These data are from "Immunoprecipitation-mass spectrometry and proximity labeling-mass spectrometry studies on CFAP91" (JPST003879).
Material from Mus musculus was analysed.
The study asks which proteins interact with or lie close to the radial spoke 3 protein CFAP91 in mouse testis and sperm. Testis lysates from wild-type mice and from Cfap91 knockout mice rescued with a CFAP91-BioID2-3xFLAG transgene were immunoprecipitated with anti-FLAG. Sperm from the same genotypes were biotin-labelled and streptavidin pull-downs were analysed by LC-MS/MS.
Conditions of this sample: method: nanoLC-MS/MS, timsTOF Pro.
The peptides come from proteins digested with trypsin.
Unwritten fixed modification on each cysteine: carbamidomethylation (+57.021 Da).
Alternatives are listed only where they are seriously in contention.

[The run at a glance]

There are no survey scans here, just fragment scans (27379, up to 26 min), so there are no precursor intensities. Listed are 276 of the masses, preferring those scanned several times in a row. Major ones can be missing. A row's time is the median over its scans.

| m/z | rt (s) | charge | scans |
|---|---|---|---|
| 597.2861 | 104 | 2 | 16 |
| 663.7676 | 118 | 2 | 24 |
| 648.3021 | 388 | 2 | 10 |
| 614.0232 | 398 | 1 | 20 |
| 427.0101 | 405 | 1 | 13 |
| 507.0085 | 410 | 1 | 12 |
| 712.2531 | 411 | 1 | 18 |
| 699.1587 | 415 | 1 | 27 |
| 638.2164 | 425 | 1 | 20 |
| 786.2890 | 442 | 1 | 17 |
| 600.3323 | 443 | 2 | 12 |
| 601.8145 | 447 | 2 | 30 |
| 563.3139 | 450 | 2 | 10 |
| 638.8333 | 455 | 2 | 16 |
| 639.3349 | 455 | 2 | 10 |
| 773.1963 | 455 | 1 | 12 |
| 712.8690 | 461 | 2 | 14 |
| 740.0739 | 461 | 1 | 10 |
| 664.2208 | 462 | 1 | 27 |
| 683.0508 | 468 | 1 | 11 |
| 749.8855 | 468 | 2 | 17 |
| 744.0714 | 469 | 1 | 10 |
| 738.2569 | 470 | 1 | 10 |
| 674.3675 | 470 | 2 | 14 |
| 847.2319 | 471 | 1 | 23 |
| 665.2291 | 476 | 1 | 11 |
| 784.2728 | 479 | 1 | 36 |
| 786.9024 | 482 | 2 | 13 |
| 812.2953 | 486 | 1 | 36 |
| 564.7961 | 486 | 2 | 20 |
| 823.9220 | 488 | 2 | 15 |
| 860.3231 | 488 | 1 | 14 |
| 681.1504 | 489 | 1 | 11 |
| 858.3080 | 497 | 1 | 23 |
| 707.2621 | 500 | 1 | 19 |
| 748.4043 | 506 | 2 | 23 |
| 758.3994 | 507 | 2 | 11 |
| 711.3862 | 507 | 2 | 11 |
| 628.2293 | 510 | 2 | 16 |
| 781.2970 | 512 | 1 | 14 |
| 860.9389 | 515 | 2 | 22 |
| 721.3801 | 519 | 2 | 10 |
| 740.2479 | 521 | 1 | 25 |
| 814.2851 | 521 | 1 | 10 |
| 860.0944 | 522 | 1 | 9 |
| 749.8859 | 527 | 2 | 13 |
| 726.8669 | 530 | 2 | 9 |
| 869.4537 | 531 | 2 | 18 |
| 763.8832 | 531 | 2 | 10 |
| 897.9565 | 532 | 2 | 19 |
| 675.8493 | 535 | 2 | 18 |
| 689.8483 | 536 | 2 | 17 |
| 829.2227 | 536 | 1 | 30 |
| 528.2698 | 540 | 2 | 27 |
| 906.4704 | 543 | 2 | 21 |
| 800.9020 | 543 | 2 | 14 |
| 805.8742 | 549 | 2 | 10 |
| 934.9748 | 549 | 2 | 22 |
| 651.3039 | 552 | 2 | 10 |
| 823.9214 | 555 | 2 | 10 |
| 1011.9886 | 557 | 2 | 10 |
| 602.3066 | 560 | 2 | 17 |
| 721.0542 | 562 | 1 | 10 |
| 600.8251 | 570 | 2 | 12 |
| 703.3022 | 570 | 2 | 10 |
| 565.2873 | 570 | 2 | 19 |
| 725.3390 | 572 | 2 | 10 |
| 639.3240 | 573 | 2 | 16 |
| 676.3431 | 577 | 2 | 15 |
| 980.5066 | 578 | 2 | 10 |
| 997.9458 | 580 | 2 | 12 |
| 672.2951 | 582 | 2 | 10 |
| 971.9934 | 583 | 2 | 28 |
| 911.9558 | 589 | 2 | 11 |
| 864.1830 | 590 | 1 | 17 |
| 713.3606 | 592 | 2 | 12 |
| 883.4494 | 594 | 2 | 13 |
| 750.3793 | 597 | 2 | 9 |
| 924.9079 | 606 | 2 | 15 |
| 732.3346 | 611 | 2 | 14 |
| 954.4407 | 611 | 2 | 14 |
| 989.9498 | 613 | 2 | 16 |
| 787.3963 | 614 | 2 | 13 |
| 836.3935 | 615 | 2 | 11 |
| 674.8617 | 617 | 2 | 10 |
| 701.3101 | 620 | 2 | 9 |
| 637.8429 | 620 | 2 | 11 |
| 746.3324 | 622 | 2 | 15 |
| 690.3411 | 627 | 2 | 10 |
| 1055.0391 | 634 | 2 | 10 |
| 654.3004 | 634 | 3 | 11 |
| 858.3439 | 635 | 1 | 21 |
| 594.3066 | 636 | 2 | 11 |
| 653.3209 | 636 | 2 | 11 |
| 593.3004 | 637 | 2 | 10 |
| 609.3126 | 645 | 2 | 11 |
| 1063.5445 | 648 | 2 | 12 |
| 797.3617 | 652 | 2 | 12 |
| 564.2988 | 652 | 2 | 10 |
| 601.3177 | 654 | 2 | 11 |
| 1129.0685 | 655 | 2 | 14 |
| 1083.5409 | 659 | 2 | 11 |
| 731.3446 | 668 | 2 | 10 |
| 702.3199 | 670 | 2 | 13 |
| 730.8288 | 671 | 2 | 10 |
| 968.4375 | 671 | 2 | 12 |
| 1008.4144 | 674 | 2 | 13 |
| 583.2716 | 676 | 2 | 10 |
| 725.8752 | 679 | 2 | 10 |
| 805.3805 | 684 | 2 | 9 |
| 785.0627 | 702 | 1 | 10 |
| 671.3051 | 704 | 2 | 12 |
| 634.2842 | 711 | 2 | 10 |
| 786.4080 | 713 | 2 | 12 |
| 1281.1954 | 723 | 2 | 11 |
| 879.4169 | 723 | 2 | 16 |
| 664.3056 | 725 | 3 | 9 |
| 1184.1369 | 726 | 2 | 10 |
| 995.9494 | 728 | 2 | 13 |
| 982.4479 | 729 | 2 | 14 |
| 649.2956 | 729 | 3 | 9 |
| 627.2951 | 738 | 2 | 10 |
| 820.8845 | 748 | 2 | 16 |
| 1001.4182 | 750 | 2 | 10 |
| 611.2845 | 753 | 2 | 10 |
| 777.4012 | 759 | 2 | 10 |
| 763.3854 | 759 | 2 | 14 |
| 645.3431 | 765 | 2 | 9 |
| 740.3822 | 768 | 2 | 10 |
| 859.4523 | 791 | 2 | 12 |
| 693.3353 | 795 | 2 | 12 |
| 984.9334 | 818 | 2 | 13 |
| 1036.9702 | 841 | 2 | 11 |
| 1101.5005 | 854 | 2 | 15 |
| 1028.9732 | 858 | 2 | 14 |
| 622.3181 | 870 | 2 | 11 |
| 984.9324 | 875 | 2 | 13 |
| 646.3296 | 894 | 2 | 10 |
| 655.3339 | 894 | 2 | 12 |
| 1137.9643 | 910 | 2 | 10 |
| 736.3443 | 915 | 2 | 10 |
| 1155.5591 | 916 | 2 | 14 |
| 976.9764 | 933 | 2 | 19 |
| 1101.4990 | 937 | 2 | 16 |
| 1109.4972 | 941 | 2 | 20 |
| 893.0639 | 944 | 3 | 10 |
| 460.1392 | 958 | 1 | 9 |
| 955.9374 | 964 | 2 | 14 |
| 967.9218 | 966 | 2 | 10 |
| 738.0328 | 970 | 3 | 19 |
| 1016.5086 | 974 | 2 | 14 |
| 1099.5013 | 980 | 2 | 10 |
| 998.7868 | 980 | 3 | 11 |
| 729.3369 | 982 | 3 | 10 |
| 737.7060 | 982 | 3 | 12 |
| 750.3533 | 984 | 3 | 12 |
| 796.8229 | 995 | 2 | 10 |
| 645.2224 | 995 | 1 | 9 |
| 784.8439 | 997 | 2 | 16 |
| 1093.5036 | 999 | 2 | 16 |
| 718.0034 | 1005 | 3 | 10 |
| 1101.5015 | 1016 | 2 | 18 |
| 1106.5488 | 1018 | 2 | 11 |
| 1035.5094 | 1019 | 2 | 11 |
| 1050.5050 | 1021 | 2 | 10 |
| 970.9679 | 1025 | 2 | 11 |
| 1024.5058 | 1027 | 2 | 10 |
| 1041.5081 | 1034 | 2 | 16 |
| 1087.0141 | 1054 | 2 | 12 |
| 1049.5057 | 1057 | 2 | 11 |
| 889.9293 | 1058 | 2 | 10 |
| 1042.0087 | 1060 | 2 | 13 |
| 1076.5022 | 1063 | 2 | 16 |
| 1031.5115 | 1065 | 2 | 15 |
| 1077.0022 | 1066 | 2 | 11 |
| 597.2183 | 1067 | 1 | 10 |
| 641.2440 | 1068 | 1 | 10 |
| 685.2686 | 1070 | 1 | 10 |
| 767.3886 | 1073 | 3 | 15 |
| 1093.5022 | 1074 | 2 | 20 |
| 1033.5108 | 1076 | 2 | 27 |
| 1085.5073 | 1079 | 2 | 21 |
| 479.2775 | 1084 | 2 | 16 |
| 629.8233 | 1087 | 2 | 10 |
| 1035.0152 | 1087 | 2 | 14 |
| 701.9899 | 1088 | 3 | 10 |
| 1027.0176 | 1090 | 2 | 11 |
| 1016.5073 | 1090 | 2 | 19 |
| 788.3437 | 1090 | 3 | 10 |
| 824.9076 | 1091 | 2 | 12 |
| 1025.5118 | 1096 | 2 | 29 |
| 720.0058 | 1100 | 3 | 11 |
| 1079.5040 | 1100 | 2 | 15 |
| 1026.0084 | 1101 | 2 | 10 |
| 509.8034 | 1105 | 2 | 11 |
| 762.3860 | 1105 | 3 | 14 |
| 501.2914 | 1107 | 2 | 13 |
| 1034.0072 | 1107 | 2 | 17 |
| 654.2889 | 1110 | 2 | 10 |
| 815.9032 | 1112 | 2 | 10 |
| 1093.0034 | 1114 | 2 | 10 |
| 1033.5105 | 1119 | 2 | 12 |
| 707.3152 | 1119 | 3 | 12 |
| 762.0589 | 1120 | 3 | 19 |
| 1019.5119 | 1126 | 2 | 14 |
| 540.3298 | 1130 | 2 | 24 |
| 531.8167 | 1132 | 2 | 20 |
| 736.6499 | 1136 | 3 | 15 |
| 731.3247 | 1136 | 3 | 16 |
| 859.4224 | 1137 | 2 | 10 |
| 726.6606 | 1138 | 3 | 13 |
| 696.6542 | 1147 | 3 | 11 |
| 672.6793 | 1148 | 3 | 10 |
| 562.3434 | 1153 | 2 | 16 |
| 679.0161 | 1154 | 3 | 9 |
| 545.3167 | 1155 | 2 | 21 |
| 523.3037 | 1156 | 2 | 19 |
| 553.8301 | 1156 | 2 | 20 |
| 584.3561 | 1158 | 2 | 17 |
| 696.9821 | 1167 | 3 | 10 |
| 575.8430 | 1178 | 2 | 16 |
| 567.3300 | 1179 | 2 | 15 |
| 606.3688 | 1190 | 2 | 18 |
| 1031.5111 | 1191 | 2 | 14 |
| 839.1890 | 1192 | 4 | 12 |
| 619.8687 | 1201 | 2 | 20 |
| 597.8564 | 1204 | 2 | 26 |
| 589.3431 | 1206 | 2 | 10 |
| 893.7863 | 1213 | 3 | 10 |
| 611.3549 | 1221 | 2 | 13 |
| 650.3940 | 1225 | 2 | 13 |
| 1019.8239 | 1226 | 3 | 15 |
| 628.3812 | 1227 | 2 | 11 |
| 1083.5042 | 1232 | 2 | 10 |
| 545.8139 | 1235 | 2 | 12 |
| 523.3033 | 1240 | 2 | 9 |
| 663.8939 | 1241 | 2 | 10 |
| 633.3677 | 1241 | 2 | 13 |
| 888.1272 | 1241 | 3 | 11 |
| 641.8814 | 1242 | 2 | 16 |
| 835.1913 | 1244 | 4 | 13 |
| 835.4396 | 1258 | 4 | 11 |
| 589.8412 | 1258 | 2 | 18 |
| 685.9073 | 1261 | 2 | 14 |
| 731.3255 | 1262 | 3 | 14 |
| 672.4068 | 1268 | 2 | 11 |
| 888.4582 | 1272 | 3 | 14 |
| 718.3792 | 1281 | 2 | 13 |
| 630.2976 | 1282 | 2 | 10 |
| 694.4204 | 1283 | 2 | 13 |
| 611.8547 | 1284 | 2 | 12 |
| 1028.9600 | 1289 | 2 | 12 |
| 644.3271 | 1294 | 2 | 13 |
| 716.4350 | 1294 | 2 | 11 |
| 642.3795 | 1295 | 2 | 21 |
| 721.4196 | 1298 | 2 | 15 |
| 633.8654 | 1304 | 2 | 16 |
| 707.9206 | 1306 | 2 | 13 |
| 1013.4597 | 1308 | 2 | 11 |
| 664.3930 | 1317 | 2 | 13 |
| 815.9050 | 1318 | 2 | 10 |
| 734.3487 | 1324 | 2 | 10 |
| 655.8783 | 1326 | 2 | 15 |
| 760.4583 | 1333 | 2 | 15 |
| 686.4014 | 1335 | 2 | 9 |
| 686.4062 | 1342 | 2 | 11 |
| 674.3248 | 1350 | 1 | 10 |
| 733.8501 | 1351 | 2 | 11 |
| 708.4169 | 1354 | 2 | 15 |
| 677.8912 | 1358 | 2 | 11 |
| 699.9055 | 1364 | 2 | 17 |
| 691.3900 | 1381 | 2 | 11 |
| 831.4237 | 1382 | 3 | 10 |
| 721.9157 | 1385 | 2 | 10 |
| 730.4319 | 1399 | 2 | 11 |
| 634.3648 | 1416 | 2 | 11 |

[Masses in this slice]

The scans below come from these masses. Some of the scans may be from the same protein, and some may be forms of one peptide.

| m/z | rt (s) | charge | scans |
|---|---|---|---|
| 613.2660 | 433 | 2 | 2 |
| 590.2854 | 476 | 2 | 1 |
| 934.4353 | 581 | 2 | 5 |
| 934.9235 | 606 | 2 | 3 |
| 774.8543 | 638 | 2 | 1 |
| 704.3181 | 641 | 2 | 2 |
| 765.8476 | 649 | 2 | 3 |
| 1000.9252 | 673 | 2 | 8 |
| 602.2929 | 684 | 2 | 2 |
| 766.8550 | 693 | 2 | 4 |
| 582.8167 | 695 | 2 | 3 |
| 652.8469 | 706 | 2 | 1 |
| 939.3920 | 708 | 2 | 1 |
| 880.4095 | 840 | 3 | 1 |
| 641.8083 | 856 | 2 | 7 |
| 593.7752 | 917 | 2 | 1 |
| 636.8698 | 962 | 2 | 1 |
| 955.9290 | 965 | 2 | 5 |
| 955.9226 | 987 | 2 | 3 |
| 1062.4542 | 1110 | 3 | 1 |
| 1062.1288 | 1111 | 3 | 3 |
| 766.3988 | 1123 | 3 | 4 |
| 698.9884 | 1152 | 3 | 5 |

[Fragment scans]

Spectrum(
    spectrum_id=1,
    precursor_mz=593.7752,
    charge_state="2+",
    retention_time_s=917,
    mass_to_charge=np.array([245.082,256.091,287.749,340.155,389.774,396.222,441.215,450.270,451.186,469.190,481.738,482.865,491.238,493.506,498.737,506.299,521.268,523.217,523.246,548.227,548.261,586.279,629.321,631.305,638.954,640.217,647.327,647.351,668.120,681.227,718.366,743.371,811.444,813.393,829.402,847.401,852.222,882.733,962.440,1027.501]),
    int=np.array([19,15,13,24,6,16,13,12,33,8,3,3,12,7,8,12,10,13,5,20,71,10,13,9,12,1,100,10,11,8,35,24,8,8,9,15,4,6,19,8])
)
Fragment matches:
y4: 491.24
y5 +G: 548.26
y6 +V: 647.33
y7 +A: 718.37
y8 +E: 847.40
y9 +D: 962.44
b3 +(-17.03)-QLD: 340.16
b4 +E: 469.19
y8-H2O: 829.40
b4-H2O: 451.19
Potential peptides:
  (-17.03)-QLDEAVGNMAR (99%)
Source protein: A-kinase anchor protein 4 (Akap4, Q60662)

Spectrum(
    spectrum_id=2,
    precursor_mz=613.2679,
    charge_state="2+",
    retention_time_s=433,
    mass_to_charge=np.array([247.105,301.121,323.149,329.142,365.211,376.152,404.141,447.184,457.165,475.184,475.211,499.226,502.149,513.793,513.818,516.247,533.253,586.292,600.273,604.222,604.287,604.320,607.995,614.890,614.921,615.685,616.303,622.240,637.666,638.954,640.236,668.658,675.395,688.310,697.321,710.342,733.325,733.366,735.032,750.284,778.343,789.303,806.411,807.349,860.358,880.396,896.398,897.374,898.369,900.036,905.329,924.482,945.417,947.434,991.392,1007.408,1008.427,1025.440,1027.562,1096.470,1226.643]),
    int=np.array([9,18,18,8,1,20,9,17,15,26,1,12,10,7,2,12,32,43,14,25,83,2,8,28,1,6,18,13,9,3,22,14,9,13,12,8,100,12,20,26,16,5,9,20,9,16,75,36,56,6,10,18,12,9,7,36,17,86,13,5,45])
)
Fragment matches:
y4: 533.25
y5 +A: 604.29
y6 +E: 733.33
y7 +Y: 896.40
y8 +E: 1025.44
y9 +A: 1096.47
b5: 622.24
y5-H2O: 586.29
y8-H2O: 1007.41
y8-NH3: 1008.43
b4-H2O: 475.18
b5-H2O: 604.22
int AEQ: 329.14
Potential peptides:
  EAEYEAEQEK (99%)
Source protein: Cilia- and flagella-associated protein 45 (Cfap45, Q9D9U9)

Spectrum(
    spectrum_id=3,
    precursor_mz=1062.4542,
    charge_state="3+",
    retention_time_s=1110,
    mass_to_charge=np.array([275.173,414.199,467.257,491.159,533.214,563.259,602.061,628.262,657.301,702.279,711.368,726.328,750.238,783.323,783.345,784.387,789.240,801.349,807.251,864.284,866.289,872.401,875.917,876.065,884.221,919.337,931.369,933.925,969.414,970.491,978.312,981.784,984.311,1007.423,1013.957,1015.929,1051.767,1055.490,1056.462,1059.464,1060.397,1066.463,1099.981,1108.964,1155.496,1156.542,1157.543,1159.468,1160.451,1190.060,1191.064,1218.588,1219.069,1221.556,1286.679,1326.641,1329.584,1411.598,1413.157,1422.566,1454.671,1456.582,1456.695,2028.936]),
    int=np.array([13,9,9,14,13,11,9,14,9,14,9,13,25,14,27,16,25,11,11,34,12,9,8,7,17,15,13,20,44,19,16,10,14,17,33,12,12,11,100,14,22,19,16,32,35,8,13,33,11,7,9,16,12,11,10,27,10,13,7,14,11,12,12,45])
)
Fragment matches:
y2 +QK: 275.17
y5 +GCA: 563.26
y6 +Y: 726.33
y7 +G: 783.35
y8 +W: 969.41
y9 +S: 1056.46
y13: 1454.67
y14++ +L: 784.39
y17++ +NGQ: 933.93
y18++ +C: 1013.96
y22++: 1190.06
y23++ +G: 1218.59
b4: 491.16
b7 +GDS: 750.24
b8 +G: 807.25
b9 +G: 864.28
b11 +PV: 1060.40
b12 +V: 1159.47
b8-H2O: 789.24
Potential peptides:
  DSCQGDSGGPVVCNGQLQ(+0.98)GIVSWGYGCAQK (80%)
  DSCQGDSGGPVVCN(+0.98)GQLQGIVSWGYGCAQK (15%)
Positional isomers that this scan does not fully resolve.
Source protein: Trypsin (P00761, Sus scrofa), a common contaminant

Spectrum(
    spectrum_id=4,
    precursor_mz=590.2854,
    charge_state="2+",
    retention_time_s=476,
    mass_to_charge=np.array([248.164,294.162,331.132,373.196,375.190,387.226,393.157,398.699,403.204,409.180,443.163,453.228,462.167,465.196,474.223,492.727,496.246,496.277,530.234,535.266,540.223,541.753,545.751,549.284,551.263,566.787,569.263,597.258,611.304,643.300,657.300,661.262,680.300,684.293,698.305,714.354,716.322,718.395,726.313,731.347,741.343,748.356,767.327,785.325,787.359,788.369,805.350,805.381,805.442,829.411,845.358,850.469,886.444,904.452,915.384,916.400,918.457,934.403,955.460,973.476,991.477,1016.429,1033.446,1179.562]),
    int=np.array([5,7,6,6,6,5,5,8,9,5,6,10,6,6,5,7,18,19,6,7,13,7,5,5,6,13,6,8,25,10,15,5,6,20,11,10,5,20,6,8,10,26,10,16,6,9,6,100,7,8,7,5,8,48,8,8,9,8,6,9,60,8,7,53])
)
Fragment matches:
y2 +TK: 248.16
y4 +TF: 496.28
y5 +D: 611.30
y6 +H: 748.36
y7 +G: 805.38
y8 +V: 904.45
y9 +S: 991.48
y9++: 496.25
b4: 375.19
b6 +GH: 569.26
b7 +D: 684.29
b10 +TFT: 1033.45
y6-NH3: 731.35
y7-H2O: 787.36
y7-NH3: 788.37
y8-H2O: 886.44
y9-H2O: 973.48
b6-H2O: 551.26
b8-H2O: 767.33
parent: 1179.56
int VGHD: 409.18
int DTFT: 465.20
Potential peptides:
  STSVGHDTFTK (75%)

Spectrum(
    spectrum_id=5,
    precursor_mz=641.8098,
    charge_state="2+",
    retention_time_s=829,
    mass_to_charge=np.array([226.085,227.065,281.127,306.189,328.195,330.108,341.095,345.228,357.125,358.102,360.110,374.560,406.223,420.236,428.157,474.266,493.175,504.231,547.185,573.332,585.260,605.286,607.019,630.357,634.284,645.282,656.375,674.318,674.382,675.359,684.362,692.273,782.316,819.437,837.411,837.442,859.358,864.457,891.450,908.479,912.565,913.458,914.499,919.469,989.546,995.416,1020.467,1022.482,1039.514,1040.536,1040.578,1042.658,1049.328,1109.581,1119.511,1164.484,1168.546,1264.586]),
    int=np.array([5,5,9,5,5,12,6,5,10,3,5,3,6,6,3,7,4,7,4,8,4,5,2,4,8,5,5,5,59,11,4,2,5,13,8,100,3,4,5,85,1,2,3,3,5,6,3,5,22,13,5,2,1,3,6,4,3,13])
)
Fragment matches:
y3 +GIR: 345.23
y4 +E: 474.27
y5 +V: 573.33
y6 +T: 674.38
y7 +Y: 837.44
y8 +A: 908.48
y9 +M: 1039.51
b9: 995.42
y3-NH3: 328.20
y6-H2O: 656.38
y7-H2O: 819.44
y8-NH3: 891.45
y9-NH3: 1022.48
b2-H2O: 226.09
b2-NH3: 227.07
b3-H2O: 357.13
b3-NH3: 358.10
b4-H2O: 428.16
b6-H2O: 692.27
Potential peptides:
  ENMAYTVEGIR (99%)
Source protein: Cytochrome b-c1 complex subunit 2, mitochondrial (Uqcrc2, Q9DB77)

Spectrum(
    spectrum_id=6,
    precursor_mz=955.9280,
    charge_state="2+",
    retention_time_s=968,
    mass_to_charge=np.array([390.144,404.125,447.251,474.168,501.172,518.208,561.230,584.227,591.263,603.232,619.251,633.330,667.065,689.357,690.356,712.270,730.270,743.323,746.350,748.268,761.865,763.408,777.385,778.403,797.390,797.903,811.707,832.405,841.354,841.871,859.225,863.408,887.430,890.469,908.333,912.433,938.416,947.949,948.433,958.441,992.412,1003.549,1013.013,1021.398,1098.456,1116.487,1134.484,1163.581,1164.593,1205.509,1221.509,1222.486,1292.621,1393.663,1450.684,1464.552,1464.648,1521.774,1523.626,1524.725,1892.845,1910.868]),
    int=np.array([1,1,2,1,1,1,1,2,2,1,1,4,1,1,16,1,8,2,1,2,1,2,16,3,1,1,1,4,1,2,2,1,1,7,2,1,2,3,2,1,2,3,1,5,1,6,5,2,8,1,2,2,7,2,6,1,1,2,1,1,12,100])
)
Fragment matches:
y9: 1003.55
y10 +C: 1163.58
y11 +E: 1292.62
y12 +T: 1393.66
y13 +G: 1450.68
y16++ +AAA: 832.41
y17++ +C: 912.43
b4: 390.14
b6 +AG: 518.21
b7 +T: 619.25
b9 +EC: 908.33
b10 +L: 1021.40
b11 +I: 1134.48
b12 +S: 1221.51
b14 +GW: 1464.65
b8-H2O: 730.27
b11-H2O: 1116.49
a7: 591.26
parent: 1910.87
Potential peptides:
  SCAAAGTECLISGWGNT(+27.99)K (55%)
  SCAAAGTECLIS(+27.99)GWGNTK (20%)
  SCAAAGTECLISGWGNTK(+27.99) (10%)
Positional isomers that this scan does not fully resolve.
Source protein: Trypsin (P00761, Sus scrofa), a common contaminant

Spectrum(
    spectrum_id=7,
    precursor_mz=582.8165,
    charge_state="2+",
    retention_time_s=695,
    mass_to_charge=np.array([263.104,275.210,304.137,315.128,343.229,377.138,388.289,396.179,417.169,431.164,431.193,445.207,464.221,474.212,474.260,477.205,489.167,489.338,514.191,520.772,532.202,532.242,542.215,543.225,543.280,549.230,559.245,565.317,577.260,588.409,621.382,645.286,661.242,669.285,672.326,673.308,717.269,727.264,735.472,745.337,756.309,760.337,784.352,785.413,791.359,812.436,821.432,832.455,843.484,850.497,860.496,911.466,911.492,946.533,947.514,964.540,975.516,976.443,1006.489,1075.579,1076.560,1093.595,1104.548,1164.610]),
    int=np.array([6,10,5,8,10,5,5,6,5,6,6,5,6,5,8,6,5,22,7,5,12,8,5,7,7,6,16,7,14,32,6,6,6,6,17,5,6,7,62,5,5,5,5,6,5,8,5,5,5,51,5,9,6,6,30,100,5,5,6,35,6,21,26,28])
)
Fragment matches:
y2 +KK: 275.21
y7: 850.50
y8 +N: 964.54
y9 +E: 1093.60
b3 +AEN: 315.13
b7: 791.36
y8-H2O: 946.53
y8-NH3: 947.51
y8-NH3++: 474.26
y9-H2O: 1075.58
y9-NH3: 1076.56
Potential peptides:
  AENEFVTVKK (60%)
Source protein: Keratin, type II cytoskeletal 6B (Krt6b, Q9Z331) (or a close relative), if the peptide is right

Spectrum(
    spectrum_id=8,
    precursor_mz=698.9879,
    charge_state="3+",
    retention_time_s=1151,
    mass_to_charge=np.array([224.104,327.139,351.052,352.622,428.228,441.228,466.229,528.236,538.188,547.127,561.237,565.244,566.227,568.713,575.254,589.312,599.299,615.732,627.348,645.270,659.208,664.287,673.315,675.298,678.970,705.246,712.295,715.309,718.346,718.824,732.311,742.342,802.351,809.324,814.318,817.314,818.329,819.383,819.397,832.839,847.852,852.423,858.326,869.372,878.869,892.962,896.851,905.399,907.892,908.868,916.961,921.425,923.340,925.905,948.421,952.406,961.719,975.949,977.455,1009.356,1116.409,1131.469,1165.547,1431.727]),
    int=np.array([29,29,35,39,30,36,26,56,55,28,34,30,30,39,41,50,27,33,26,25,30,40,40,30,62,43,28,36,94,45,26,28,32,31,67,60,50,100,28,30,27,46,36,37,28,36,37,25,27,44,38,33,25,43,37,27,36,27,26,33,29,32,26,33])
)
Fragment matches: no assignments
Potential peptides: no confident match

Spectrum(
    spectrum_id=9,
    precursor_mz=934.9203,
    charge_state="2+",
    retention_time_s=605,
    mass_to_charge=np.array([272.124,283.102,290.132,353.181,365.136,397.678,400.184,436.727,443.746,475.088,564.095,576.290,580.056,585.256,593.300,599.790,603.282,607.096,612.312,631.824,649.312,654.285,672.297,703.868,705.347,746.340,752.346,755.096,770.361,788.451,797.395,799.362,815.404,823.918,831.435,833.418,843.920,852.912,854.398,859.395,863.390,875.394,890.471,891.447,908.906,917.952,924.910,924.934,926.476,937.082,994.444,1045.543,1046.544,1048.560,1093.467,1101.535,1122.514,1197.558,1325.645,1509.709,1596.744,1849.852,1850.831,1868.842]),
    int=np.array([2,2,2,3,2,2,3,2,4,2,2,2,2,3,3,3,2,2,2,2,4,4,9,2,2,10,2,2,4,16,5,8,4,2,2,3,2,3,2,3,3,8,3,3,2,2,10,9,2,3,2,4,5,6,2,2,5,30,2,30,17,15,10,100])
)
Fragment matches:
y7: 875.39
y11: 1197.56
y14 +PQS: 1509.71
y15 +S: 1596.74
b6: 585.26
b7 +S: 672.30
b11: 994.44
b12 +Q: 1122.51
y14-H2O++: 746.34
y16-NH3++: 854.40
b7-H2O: 654.29
parent: 1868.84
int SQSP: 400.18
Potential peptides:
  GSQSPQSPPGAQGN(+0.98)WNQK (25%)
  GSQSPQSPPGAQGNWN(+0.98)QK (20%)
  GSQSPQSPPGAQGNWNQ(+0.98)K (15%)
Positional isomers that this scan does not fully resolve.
Source protein: Sperm mitochondrial-associated cysteine-rich protein (Smcp, P15265), if the peptide is right

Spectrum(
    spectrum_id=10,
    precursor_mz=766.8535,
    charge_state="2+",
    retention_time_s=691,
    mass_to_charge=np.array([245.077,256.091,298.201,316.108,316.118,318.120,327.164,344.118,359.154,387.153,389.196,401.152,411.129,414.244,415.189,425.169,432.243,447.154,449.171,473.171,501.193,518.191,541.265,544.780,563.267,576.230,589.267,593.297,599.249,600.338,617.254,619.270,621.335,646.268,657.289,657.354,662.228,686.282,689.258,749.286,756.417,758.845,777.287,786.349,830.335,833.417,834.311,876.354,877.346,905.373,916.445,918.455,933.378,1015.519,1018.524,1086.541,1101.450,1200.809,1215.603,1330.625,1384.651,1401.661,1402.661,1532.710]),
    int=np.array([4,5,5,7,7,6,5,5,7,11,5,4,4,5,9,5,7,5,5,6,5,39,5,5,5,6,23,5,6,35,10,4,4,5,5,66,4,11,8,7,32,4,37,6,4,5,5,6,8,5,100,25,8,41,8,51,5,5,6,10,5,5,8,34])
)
Fragment matches:
y4: 432.24
y6 +PA: 600.34
y7 +G: 657.35
y8 +V: 756.42
y9 +C: 916.45
y10 +V: 1015.52
y11 +A: 1086.54
y12 +E: 1215.60
y13 +D: 1330.63
y14 +A: 1401.66
b4: 447.15
b5 +A: 518.19
b6 +V: 617.25
b7 +C: 777.29
b8 +V: 876.35
b9 +G: 933.38
b11 +PA: 1101.45
y14-NH3: 1384.65
b6-H2O: 599.25
parent: 1532.71
int DE: 245.08
y14 isotope: 1402.66
Potential peptides:
  MADEAVCVGPAPTSK (99%)
Source protein: Propionyl-CoA carboxylase alpha chain, mitochondrial (Pcca, Q91ZA3)

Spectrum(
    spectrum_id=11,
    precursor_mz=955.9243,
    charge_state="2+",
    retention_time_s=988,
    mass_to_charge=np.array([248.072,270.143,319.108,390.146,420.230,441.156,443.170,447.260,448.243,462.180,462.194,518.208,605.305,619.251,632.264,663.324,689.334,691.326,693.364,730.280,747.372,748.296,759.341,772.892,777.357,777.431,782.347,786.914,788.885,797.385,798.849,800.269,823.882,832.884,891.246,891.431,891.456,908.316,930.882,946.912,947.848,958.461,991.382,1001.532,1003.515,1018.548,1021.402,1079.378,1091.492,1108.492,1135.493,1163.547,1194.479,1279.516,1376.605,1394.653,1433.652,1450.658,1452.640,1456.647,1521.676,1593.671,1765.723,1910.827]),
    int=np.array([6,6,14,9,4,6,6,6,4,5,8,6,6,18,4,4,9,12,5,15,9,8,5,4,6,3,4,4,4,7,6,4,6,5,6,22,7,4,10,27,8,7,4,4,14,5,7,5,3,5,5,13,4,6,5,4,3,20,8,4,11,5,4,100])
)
Fragment matches:
y5: 605.31
y7 +S(+27.99)G: 777.36
y9 +LI: 1003.52
y10 +C: 1163.55
y13 +GTE: 1450.66
y14 +A: 1521.68
b2 +SC: 248.07
b3 +A: 319.11
b4 +A: 390.15
b6 +AG: 518.21
b7 +T: 619.25
b8 +E: 748.30
b9 +C: 908.32
b10 +L: 1021.40
y7-H2O: 759.34
y12-NH3: 1376.61
y13-NH3: 1433.65
y16-NH3++: 823.88
b5-H2O: 443.17
b8-H2O: 730.28
parent-H2O++: 946.91
Potential peptides:
  SCAAAGTECLIS(+27.99)GWGNTK (85%)
Source protein: Trypsin (P00761, Sus scrofa), a common contaminant

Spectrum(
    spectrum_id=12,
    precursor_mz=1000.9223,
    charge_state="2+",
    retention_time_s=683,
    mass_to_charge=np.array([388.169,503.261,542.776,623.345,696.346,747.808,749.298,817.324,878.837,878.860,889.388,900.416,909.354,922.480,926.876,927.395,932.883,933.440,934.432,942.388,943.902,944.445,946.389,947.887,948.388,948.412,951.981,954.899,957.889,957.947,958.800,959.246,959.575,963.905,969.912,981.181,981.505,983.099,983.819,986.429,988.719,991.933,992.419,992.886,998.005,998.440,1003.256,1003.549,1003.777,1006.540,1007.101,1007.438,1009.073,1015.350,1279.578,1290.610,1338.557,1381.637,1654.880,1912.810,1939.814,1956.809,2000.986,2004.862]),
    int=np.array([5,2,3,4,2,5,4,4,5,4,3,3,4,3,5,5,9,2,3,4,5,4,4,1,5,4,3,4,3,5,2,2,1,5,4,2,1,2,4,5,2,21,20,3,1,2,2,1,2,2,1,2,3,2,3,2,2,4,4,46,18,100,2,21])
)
Fragment matches: no assignments
Potential peptides: unknown

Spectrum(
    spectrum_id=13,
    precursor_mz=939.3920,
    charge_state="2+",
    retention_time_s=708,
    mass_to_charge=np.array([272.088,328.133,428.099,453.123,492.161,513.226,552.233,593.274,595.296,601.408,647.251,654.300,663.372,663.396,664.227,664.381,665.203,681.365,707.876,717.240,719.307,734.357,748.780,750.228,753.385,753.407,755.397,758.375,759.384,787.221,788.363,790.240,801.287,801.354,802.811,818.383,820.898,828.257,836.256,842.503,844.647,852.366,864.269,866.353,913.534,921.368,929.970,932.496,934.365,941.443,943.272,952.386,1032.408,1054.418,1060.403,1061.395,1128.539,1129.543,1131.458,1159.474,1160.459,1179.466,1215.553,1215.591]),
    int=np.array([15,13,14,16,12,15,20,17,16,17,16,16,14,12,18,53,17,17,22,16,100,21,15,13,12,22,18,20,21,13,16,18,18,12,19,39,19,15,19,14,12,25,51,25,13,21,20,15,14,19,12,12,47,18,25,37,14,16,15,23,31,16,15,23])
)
Fragment matches:
y6: 719.31
y7 +V: 818.38
y11: 1128.54
y12 +S: 1215.59
b7: 750.23
b9 +GG: 864.27
b11 +PV: 1060.40
b12 +V: 1159.47
y7-NH3: 801.35
b8-NH3: 790.24
a11: 1032.41
y11 isotope: 1129.54
Potential peptides:
  DSCQGDSGGPVVCNGQLQ (70%)
Source protein: Trypsin (P00761, Sus scrofa) (or a close relative), a common contaminant, if the peptide is right

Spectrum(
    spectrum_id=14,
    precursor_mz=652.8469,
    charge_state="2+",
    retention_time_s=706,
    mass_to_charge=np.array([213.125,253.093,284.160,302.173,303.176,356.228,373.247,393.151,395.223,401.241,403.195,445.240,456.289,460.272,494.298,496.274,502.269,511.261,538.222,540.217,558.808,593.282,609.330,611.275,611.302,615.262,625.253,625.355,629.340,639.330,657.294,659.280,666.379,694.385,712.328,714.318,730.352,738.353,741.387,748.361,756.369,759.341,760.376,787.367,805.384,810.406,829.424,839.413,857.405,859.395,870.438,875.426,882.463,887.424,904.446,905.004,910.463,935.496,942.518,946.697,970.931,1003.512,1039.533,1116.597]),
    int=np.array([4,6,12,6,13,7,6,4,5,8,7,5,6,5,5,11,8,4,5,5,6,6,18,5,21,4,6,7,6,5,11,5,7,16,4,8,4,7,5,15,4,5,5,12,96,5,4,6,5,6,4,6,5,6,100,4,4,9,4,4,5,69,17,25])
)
Fragment matches:
y3 +FTK: 395.22
y4 +T: 496.27
y5 +D: 611.30
y6 +H: 748.36
y7 +R: 904.45
y8 +V: 1003.51
y8++: 502.27
y9 +L: 1116.60
y9++: 558.81
y10++ +T: 609.33
b3 +STL: 302.17
b4 +V: 401.24
b6 +RH: 694.39
b8 +DT: 910.46
y5-H2O: 593.28
y6-H2O: 730.35
y7-NH3: 887.42
b3-H2O: 284.16
b9-H2O: 1039.53
int HD: 253.09
Potential peptides:
  STLVRHDTFTK (75%)

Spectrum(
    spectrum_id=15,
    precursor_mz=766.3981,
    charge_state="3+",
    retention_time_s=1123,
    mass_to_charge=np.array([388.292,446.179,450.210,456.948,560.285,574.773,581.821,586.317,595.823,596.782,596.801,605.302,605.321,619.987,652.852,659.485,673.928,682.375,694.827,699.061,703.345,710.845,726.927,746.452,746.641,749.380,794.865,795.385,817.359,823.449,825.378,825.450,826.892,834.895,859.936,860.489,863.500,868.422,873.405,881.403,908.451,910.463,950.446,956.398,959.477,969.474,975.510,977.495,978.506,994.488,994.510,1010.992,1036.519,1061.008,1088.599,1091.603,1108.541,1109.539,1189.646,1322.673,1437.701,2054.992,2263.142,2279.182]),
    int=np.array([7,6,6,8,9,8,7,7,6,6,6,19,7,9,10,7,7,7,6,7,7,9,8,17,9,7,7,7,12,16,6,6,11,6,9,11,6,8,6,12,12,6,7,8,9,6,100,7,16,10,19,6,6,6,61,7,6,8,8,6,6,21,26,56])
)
Fragment matches:
y9: 975.51
y10 +I: 1088.60
b11++: 605.30
b12 +I: 1322.67
b11-NH3++: 596.80
b12-H2O++: 652.85
b16-NH3++: 868.42
Potential peptides:
  (-17.03)-QLEETKALQGQISSQQVAVEK (60%)
Source protein: Dystonin (Dst, Q91ZU6), if the peptide is right

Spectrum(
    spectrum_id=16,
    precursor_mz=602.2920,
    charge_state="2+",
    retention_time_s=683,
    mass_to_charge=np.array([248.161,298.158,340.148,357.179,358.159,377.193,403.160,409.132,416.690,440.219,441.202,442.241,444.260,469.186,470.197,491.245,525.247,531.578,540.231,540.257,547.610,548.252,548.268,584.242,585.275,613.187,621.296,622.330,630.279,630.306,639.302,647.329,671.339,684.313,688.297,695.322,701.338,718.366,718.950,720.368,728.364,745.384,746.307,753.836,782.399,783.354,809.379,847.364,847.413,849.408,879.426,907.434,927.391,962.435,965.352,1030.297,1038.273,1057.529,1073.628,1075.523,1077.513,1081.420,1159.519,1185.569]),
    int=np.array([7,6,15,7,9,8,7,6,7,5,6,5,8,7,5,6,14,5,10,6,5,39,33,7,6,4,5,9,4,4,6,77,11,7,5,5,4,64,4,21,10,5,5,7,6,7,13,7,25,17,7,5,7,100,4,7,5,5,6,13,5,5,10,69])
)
Against scan 1, this peptide measures about 17.03 Da heavier. The peaks in common include that scan's y4, y5, y6, y7, y8 and y9. Moved by the same mass: that scan's b3 to 357.18.
Fragment matches:
y3 +MAR: 377.19
y4 +N: 491.25
y5 +G: 548.27
y6 +V: 647.33
y7 +A: 718.37
y8 +E: 847.41
y9 +D: 962.44
y10 +L: 1075.52
b3 +QLD: 357.18
y6-NH3: 630.31
y7-NH3: 701.34
y10-H2O: 1057.53
b3-NH3: 340.15
b4-NH3: 469.19
b5-NH3: 540.23
b6-NH3: 639.30
b7-H2O: 695.32
b8-H2O: 809.38
Potential peptides:
  QLDEAVGNMAR (99%)
Source protein: A-kinase anchor protein 4 (Akap4, Q60662)

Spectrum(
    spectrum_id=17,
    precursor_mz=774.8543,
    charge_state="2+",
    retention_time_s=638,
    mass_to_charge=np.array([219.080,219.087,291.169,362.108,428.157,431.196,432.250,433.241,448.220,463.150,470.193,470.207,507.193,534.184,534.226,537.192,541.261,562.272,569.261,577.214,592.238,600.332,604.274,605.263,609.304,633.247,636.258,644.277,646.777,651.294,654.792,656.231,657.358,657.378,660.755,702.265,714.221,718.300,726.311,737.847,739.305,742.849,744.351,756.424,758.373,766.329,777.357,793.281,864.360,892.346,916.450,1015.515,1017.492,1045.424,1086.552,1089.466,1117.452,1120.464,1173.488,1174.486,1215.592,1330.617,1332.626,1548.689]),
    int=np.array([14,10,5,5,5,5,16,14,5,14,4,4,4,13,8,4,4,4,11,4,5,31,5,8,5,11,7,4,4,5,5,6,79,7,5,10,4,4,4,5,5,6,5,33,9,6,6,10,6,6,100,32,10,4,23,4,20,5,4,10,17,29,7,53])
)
Relative to scan 10, this peptide measures about 16.00 Da heavier. Shared peaks include that scan's y6, y7, y8, y9, y10, y11, y12 and y13. Moved by the same mass: scan 10's b4 to 463.15, b5 to 534.18, b6 to 633.25, b7 to 793.28, b8 to 892.35.
Fragment matches:
y4: 432.25
y6 +PA: 600.33
y7 +G: 657.36
y8 +V: 756.42
y9 +C: 916.45
y10 +V: 1015.52
y11 +A: 1086.55
y12 +E: 1215.59
y13 +D: 1330.62
b2 +M(+15.99)A: 219.08
b4 +DE: 463.15
b5 +A: 534.18
b6 +V: 633.25
b7 +C: 793.28
b8 +V: 892.35
b11 +GPA: 1117.45
a11: 1089.47
parent-CH4SO++: 742.85
parent-NH3++: 766.33
parent: 1548.69
Potential peptides:
  M(+15.99)ADEAVCVGPAPTSK (99%)
Source protein: Propionyl-CoA carboxylase alpha chain, mitochondrial (Pcca, Q91ZA3)

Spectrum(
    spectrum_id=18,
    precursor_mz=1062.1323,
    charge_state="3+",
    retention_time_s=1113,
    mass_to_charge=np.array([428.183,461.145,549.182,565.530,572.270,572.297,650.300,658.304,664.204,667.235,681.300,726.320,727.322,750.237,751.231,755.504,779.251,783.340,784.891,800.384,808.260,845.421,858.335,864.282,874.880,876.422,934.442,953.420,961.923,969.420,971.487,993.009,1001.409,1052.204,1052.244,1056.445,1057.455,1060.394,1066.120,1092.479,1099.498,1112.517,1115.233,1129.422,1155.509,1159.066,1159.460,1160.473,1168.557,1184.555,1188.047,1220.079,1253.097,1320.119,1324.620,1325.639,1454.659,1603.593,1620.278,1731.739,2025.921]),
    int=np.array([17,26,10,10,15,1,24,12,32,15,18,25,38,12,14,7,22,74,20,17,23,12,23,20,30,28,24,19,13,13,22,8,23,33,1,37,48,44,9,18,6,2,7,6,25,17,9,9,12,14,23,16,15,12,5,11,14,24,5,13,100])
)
Fragment matches:
y6: 726.32
y7 +G: 783.34
y8 +W: 969.42
y9 +S: 1056.45
y10 +V: 1155.51
y12 +GI: 1325.64
y16++: 876.42
y18 +CN: 2025.92
y20++ +VV: 1112.52
b7: 750.24
b9 +GG: 864.28
b11 +PV: 1060.39
b12 +V: 1159.46
b17: 1731.74
y24-NH3++: 1253.10
int CQGD: 461.15
y9 isotope: 1057.46
b12 isotope: 1160.47
Potential peptides:
  DSCQGDSGGPVVCNGQLQGIVSWGYGCAQK (90%)
Source protein: Trypsin (P00761, Sus scrofa), a common contaminant

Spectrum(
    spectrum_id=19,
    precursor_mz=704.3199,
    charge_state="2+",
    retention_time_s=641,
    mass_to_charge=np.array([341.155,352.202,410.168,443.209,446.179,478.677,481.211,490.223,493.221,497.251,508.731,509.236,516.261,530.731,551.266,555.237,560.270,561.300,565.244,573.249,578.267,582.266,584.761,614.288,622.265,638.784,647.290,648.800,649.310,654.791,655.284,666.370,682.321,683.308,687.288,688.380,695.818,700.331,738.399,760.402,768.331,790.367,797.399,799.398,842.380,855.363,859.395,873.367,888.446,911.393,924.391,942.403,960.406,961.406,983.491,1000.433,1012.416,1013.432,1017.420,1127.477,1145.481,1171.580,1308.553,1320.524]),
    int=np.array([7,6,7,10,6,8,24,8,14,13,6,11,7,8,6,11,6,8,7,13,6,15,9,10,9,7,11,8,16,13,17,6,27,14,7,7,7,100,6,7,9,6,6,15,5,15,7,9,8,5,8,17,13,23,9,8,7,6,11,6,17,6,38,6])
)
Fragment matches: no assignments
Potential peptides: unassigned

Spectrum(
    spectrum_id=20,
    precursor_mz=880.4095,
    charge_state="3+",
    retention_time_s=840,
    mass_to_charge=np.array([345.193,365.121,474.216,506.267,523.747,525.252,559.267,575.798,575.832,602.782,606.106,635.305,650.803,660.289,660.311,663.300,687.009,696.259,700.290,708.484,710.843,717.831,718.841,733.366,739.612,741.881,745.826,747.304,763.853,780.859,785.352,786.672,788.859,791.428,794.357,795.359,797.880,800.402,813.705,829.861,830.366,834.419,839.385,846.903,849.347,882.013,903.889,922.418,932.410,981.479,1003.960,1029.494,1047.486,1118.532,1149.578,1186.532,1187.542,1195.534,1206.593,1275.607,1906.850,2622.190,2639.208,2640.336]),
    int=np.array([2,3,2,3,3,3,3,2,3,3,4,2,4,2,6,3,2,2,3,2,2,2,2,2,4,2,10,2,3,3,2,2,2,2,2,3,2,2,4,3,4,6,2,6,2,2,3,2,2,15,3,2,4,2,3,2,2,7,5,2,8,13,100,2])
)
Fragment matches:
y7: 733.37
y8 +T: 834.42
y9 +F: 981.48
y11 +PA: 1149.58
y12 +G: 1206.59
y17++: 846.90
b6: 747.30
b8++ +TV: 474.22
b9++ +V: 523.75
b10++ +A: 559.27
b11++ +S: 602.78
b14++ +NN(+0.98)G: 745.83
b15++ +P: 794.36
b16++ +A: 829.86
b18 +FT: 1906.85
y16-NH3++: 788.86
b11-H2O: 1186.53
b12-H2O++: 650.80
b15-H2O++: 785.35
parent: 2639.21
b16++ isotope: 830.37
b11-H2O isotope: 1187.54
Potential peptides:
  LHDEDHTVVASNN(+0.98)GPAFTVEVDGSK (55%)
  LHDEDHTVVASN(+0.98)NGPAFTVEVDGSK (35%)
Positional isomers that this scan does not fully resolve.
Source protein: Propionyl-CoA carboxylase alpha chain, mitochondrial (Pcca, Q91ZA3)

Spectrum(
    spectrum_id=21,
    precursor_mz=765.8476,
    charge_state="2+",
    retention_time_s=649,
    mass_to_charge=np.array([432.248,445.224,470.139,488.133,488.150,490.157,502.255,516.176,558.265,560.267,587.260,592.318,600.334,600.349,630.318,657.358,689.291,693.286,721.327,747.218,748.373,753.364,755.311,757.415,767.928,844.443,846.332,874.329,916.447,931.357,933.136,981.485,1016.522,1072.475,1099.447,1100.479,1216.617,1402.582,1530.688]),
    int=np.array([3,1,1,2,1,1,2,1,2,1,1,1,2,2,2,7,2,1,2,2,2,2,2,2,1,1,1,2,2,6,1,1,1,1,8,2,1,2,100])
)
Fragment matches:
y4: 432.25
y6 +PA: 600.33
y7 +G: 657.36
y9 +CV: 916.45
b5: 516.18
b8 +VCV: 874.33
b9 +G: 931.36
b11 +PA: 1099.45
parent: 1530.69
Potential peptides:
  M(+15.99)AD(-18.01)EAVCVGPAPTSK (25%)
  M(+15.99)ADE(-18.01)AVCVGPAPTSK (15%)
Positional isomers that this scan does not fully resolve.
Source protein: Propionyl-CoA carboxylase alpha chain, mitochondrial (Pcca, Q91ZA3), if the peptide is right

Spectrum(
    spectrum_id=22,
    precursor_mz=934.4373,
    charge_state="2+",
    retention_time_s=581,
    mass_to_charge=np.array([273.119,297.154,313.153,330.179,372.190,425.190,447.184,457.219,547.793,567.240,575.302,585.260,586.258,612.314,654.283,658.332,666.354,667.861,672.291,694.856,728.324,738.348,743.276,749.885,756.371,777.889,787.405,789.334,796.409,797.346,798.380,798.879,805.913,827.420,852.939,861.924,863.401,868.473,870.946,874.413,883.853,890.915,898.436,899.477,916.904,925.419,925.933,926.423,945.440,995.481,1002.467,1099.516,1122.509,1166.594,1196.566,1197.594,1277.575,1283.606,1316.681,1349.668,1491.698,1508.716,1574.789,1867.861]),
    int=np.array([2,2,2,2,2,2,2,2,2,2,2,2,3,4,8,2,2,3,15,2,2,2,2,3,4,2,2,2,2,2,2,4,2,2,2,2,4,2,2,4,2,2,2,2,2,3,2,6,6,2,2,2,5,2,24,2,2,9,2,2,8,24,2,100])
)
Fragment matches:
y7: 874.41
y8 +A: 945.44
y9 +G: 1002.47
y10 +P: 1099.52
y11 +P: 1196.57
y12 +S: 1283.61
y14 +PQ: 1508.72
y15++ +S: 798.38
b3 +GSQ: 273.12
b6 +SPQ: 585.26
b7 +S: 672.29
b12: 1122.51
y3-NH3: 372.19
y14-NH3: 1491.70
b6-H2O: 567.24
b7-H2O: 654.28
parent-H2O++: 925.42
parent-NH3++: 925.93
parent: 1867.86
y15++ isotope: 798.88
Potential peptides:
  GSQSPQSPPGAQGNWNQK (99%)
Source protein: Sperm mitochondrial-associated cysteine-rich protein (Smcp, P15265)

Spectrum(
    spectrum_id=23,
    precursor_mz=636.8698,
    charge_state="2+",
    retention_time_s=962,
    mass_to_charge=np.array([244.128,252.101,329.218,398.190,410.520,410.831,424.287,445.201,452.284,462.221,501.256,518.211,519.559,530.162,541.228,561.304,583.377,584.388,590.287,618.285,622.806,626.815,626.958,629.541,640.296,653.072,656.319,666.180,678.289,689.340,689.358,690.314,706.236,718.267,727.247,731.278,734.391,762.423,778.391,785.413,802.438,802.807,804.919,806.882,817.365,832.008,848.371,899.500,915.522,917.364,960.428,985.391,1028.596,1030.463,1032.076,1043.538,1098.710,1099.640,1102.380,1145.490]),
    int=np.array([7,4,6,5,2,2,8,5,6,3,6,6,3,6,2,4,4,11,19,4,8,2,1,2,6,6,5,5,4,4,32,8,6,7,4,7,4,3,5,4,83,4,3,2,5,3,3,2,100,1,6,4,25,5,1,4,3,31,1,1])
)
Fragment matches:
y5: 590.29
y6 +V: 689.36
y7 +L: 802.44
y8 +I: 915.52
y9 +L: 1028.60
y10 +A: 1099.64
b3 +TAA: 244.13
b6 +LIL: 583.38
y4-NH3: 445.20
y7-NH3: 785.41
b5-H2O: 452.28
Potential peptides:
  TAALILVQSAER selected as M+1 (99%)
Source protein: IQ and AAA domain-containing protein 1-like (Iqca1l, A6H690)

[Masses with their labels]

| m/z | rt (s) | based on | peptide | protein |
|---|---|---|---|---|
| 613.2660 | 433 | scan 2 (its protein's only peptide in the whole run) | EAEYEAEQEK | Cfap45 (rests on one peptide) |
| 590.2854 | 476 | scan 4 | STSVGHDTFTK (uncertain) | - |
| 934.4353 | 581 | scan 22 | GSQSPQSPPGAQGNWNQK | Smcp |
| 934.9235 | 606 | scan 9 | GSQSPQSPPGAQGN(+0.98)WNQK (only a guess) | Smcp, if the peptide is right |
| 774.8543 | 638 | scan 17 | M(+15.99)ADEAVCVGPAPTSK | Pcca |
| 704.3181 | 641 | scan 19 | unknown | - |
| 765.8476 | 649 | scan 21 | M(+15.99)AD(-18.01)EAVCVGPAPTSK (only a guess) | Pcca, if the peptide is right |
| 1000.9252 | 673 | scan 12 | unknown | - |
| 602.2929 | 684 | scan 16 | QLDEAVGNMAR | Akap4 |
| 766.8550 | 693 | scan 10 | MADEAVCVGPAPTSK | Pcca |
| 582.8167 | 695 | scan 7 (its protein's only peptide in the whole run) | AENEFVTVKK (uncertain) | Krt6b (or a close relative), if the peptide is right (rests on one peptide) |
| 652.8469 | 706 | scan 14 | STLVRHDTFTK (uncertain) | - |
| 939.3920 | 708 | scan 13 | DSCQGDSGGPVVCNGQLQ (uncertain) | Trypsin (P00761) of Sus scrofa (or a close relative), a contaminant, if the peptide is right |
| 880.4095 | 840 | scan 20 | LHDEDHTVVASNN(+0.98)GPAFTVEVDGSK (site uncertain) | Pcca |
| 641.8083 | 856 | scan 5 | ENMAYTVEGIR | Uqcrc2 |
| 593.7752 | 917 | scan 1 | (-17.03)-QLDEAVGNMAR | Akap4 |
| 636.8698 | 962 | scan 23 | TAALILVQSAER selected as M+1 | Iqca1l |
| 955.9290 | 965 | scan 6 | SCAAAGTECLISGWGNT(+27.99)K (site uncertain) | Trypsin (P00761) of Sus scrofa, a contaminant |
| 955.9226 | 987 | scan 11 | SCAAAGTECLIS(+27.99)GWGNTK | Trypsin (P00761) of Sus scrofa, a contaminant |
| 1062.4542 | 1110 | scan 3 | DSCQGDSGGPVVCNGQLQ(+0.98)GIVSWGYGCAQK (site uncertain) | Trypsin (P00761) of Sus scrofa, a contaminant |
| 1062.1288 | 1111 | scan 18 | DSCQGDSGGPVVCNGQLQGIVSWGYGCAQK | Trypsin (P00761) of Sus scrofa, a contaminant |
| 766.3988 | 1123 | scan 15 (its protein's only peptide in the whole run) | (-17.03)-QLEETKALQGQISSQQVAVEK (uncertain) | Dst, if the peptide is right (rests on one peptide) |
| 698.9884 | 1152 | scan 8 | unknown | - |

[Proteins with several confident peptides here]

- Scans 3, 6, 11 and 18: 2 peptides of Trypsin (P00761, Sus scrofa), a common contaminant. These scans cover residues 116-133 and 179-208 of its 231 residues. Scan 13 may belong here too.
- Scans 10, 17 and 20: 2 peptides of Propionyl-CoA carboxylase alpha chain, mitochondrial (Pcca, Q91ZA3). These scans cover residues 101-115 and 561-585 of its 724 residues. Scan 21 may belong here too.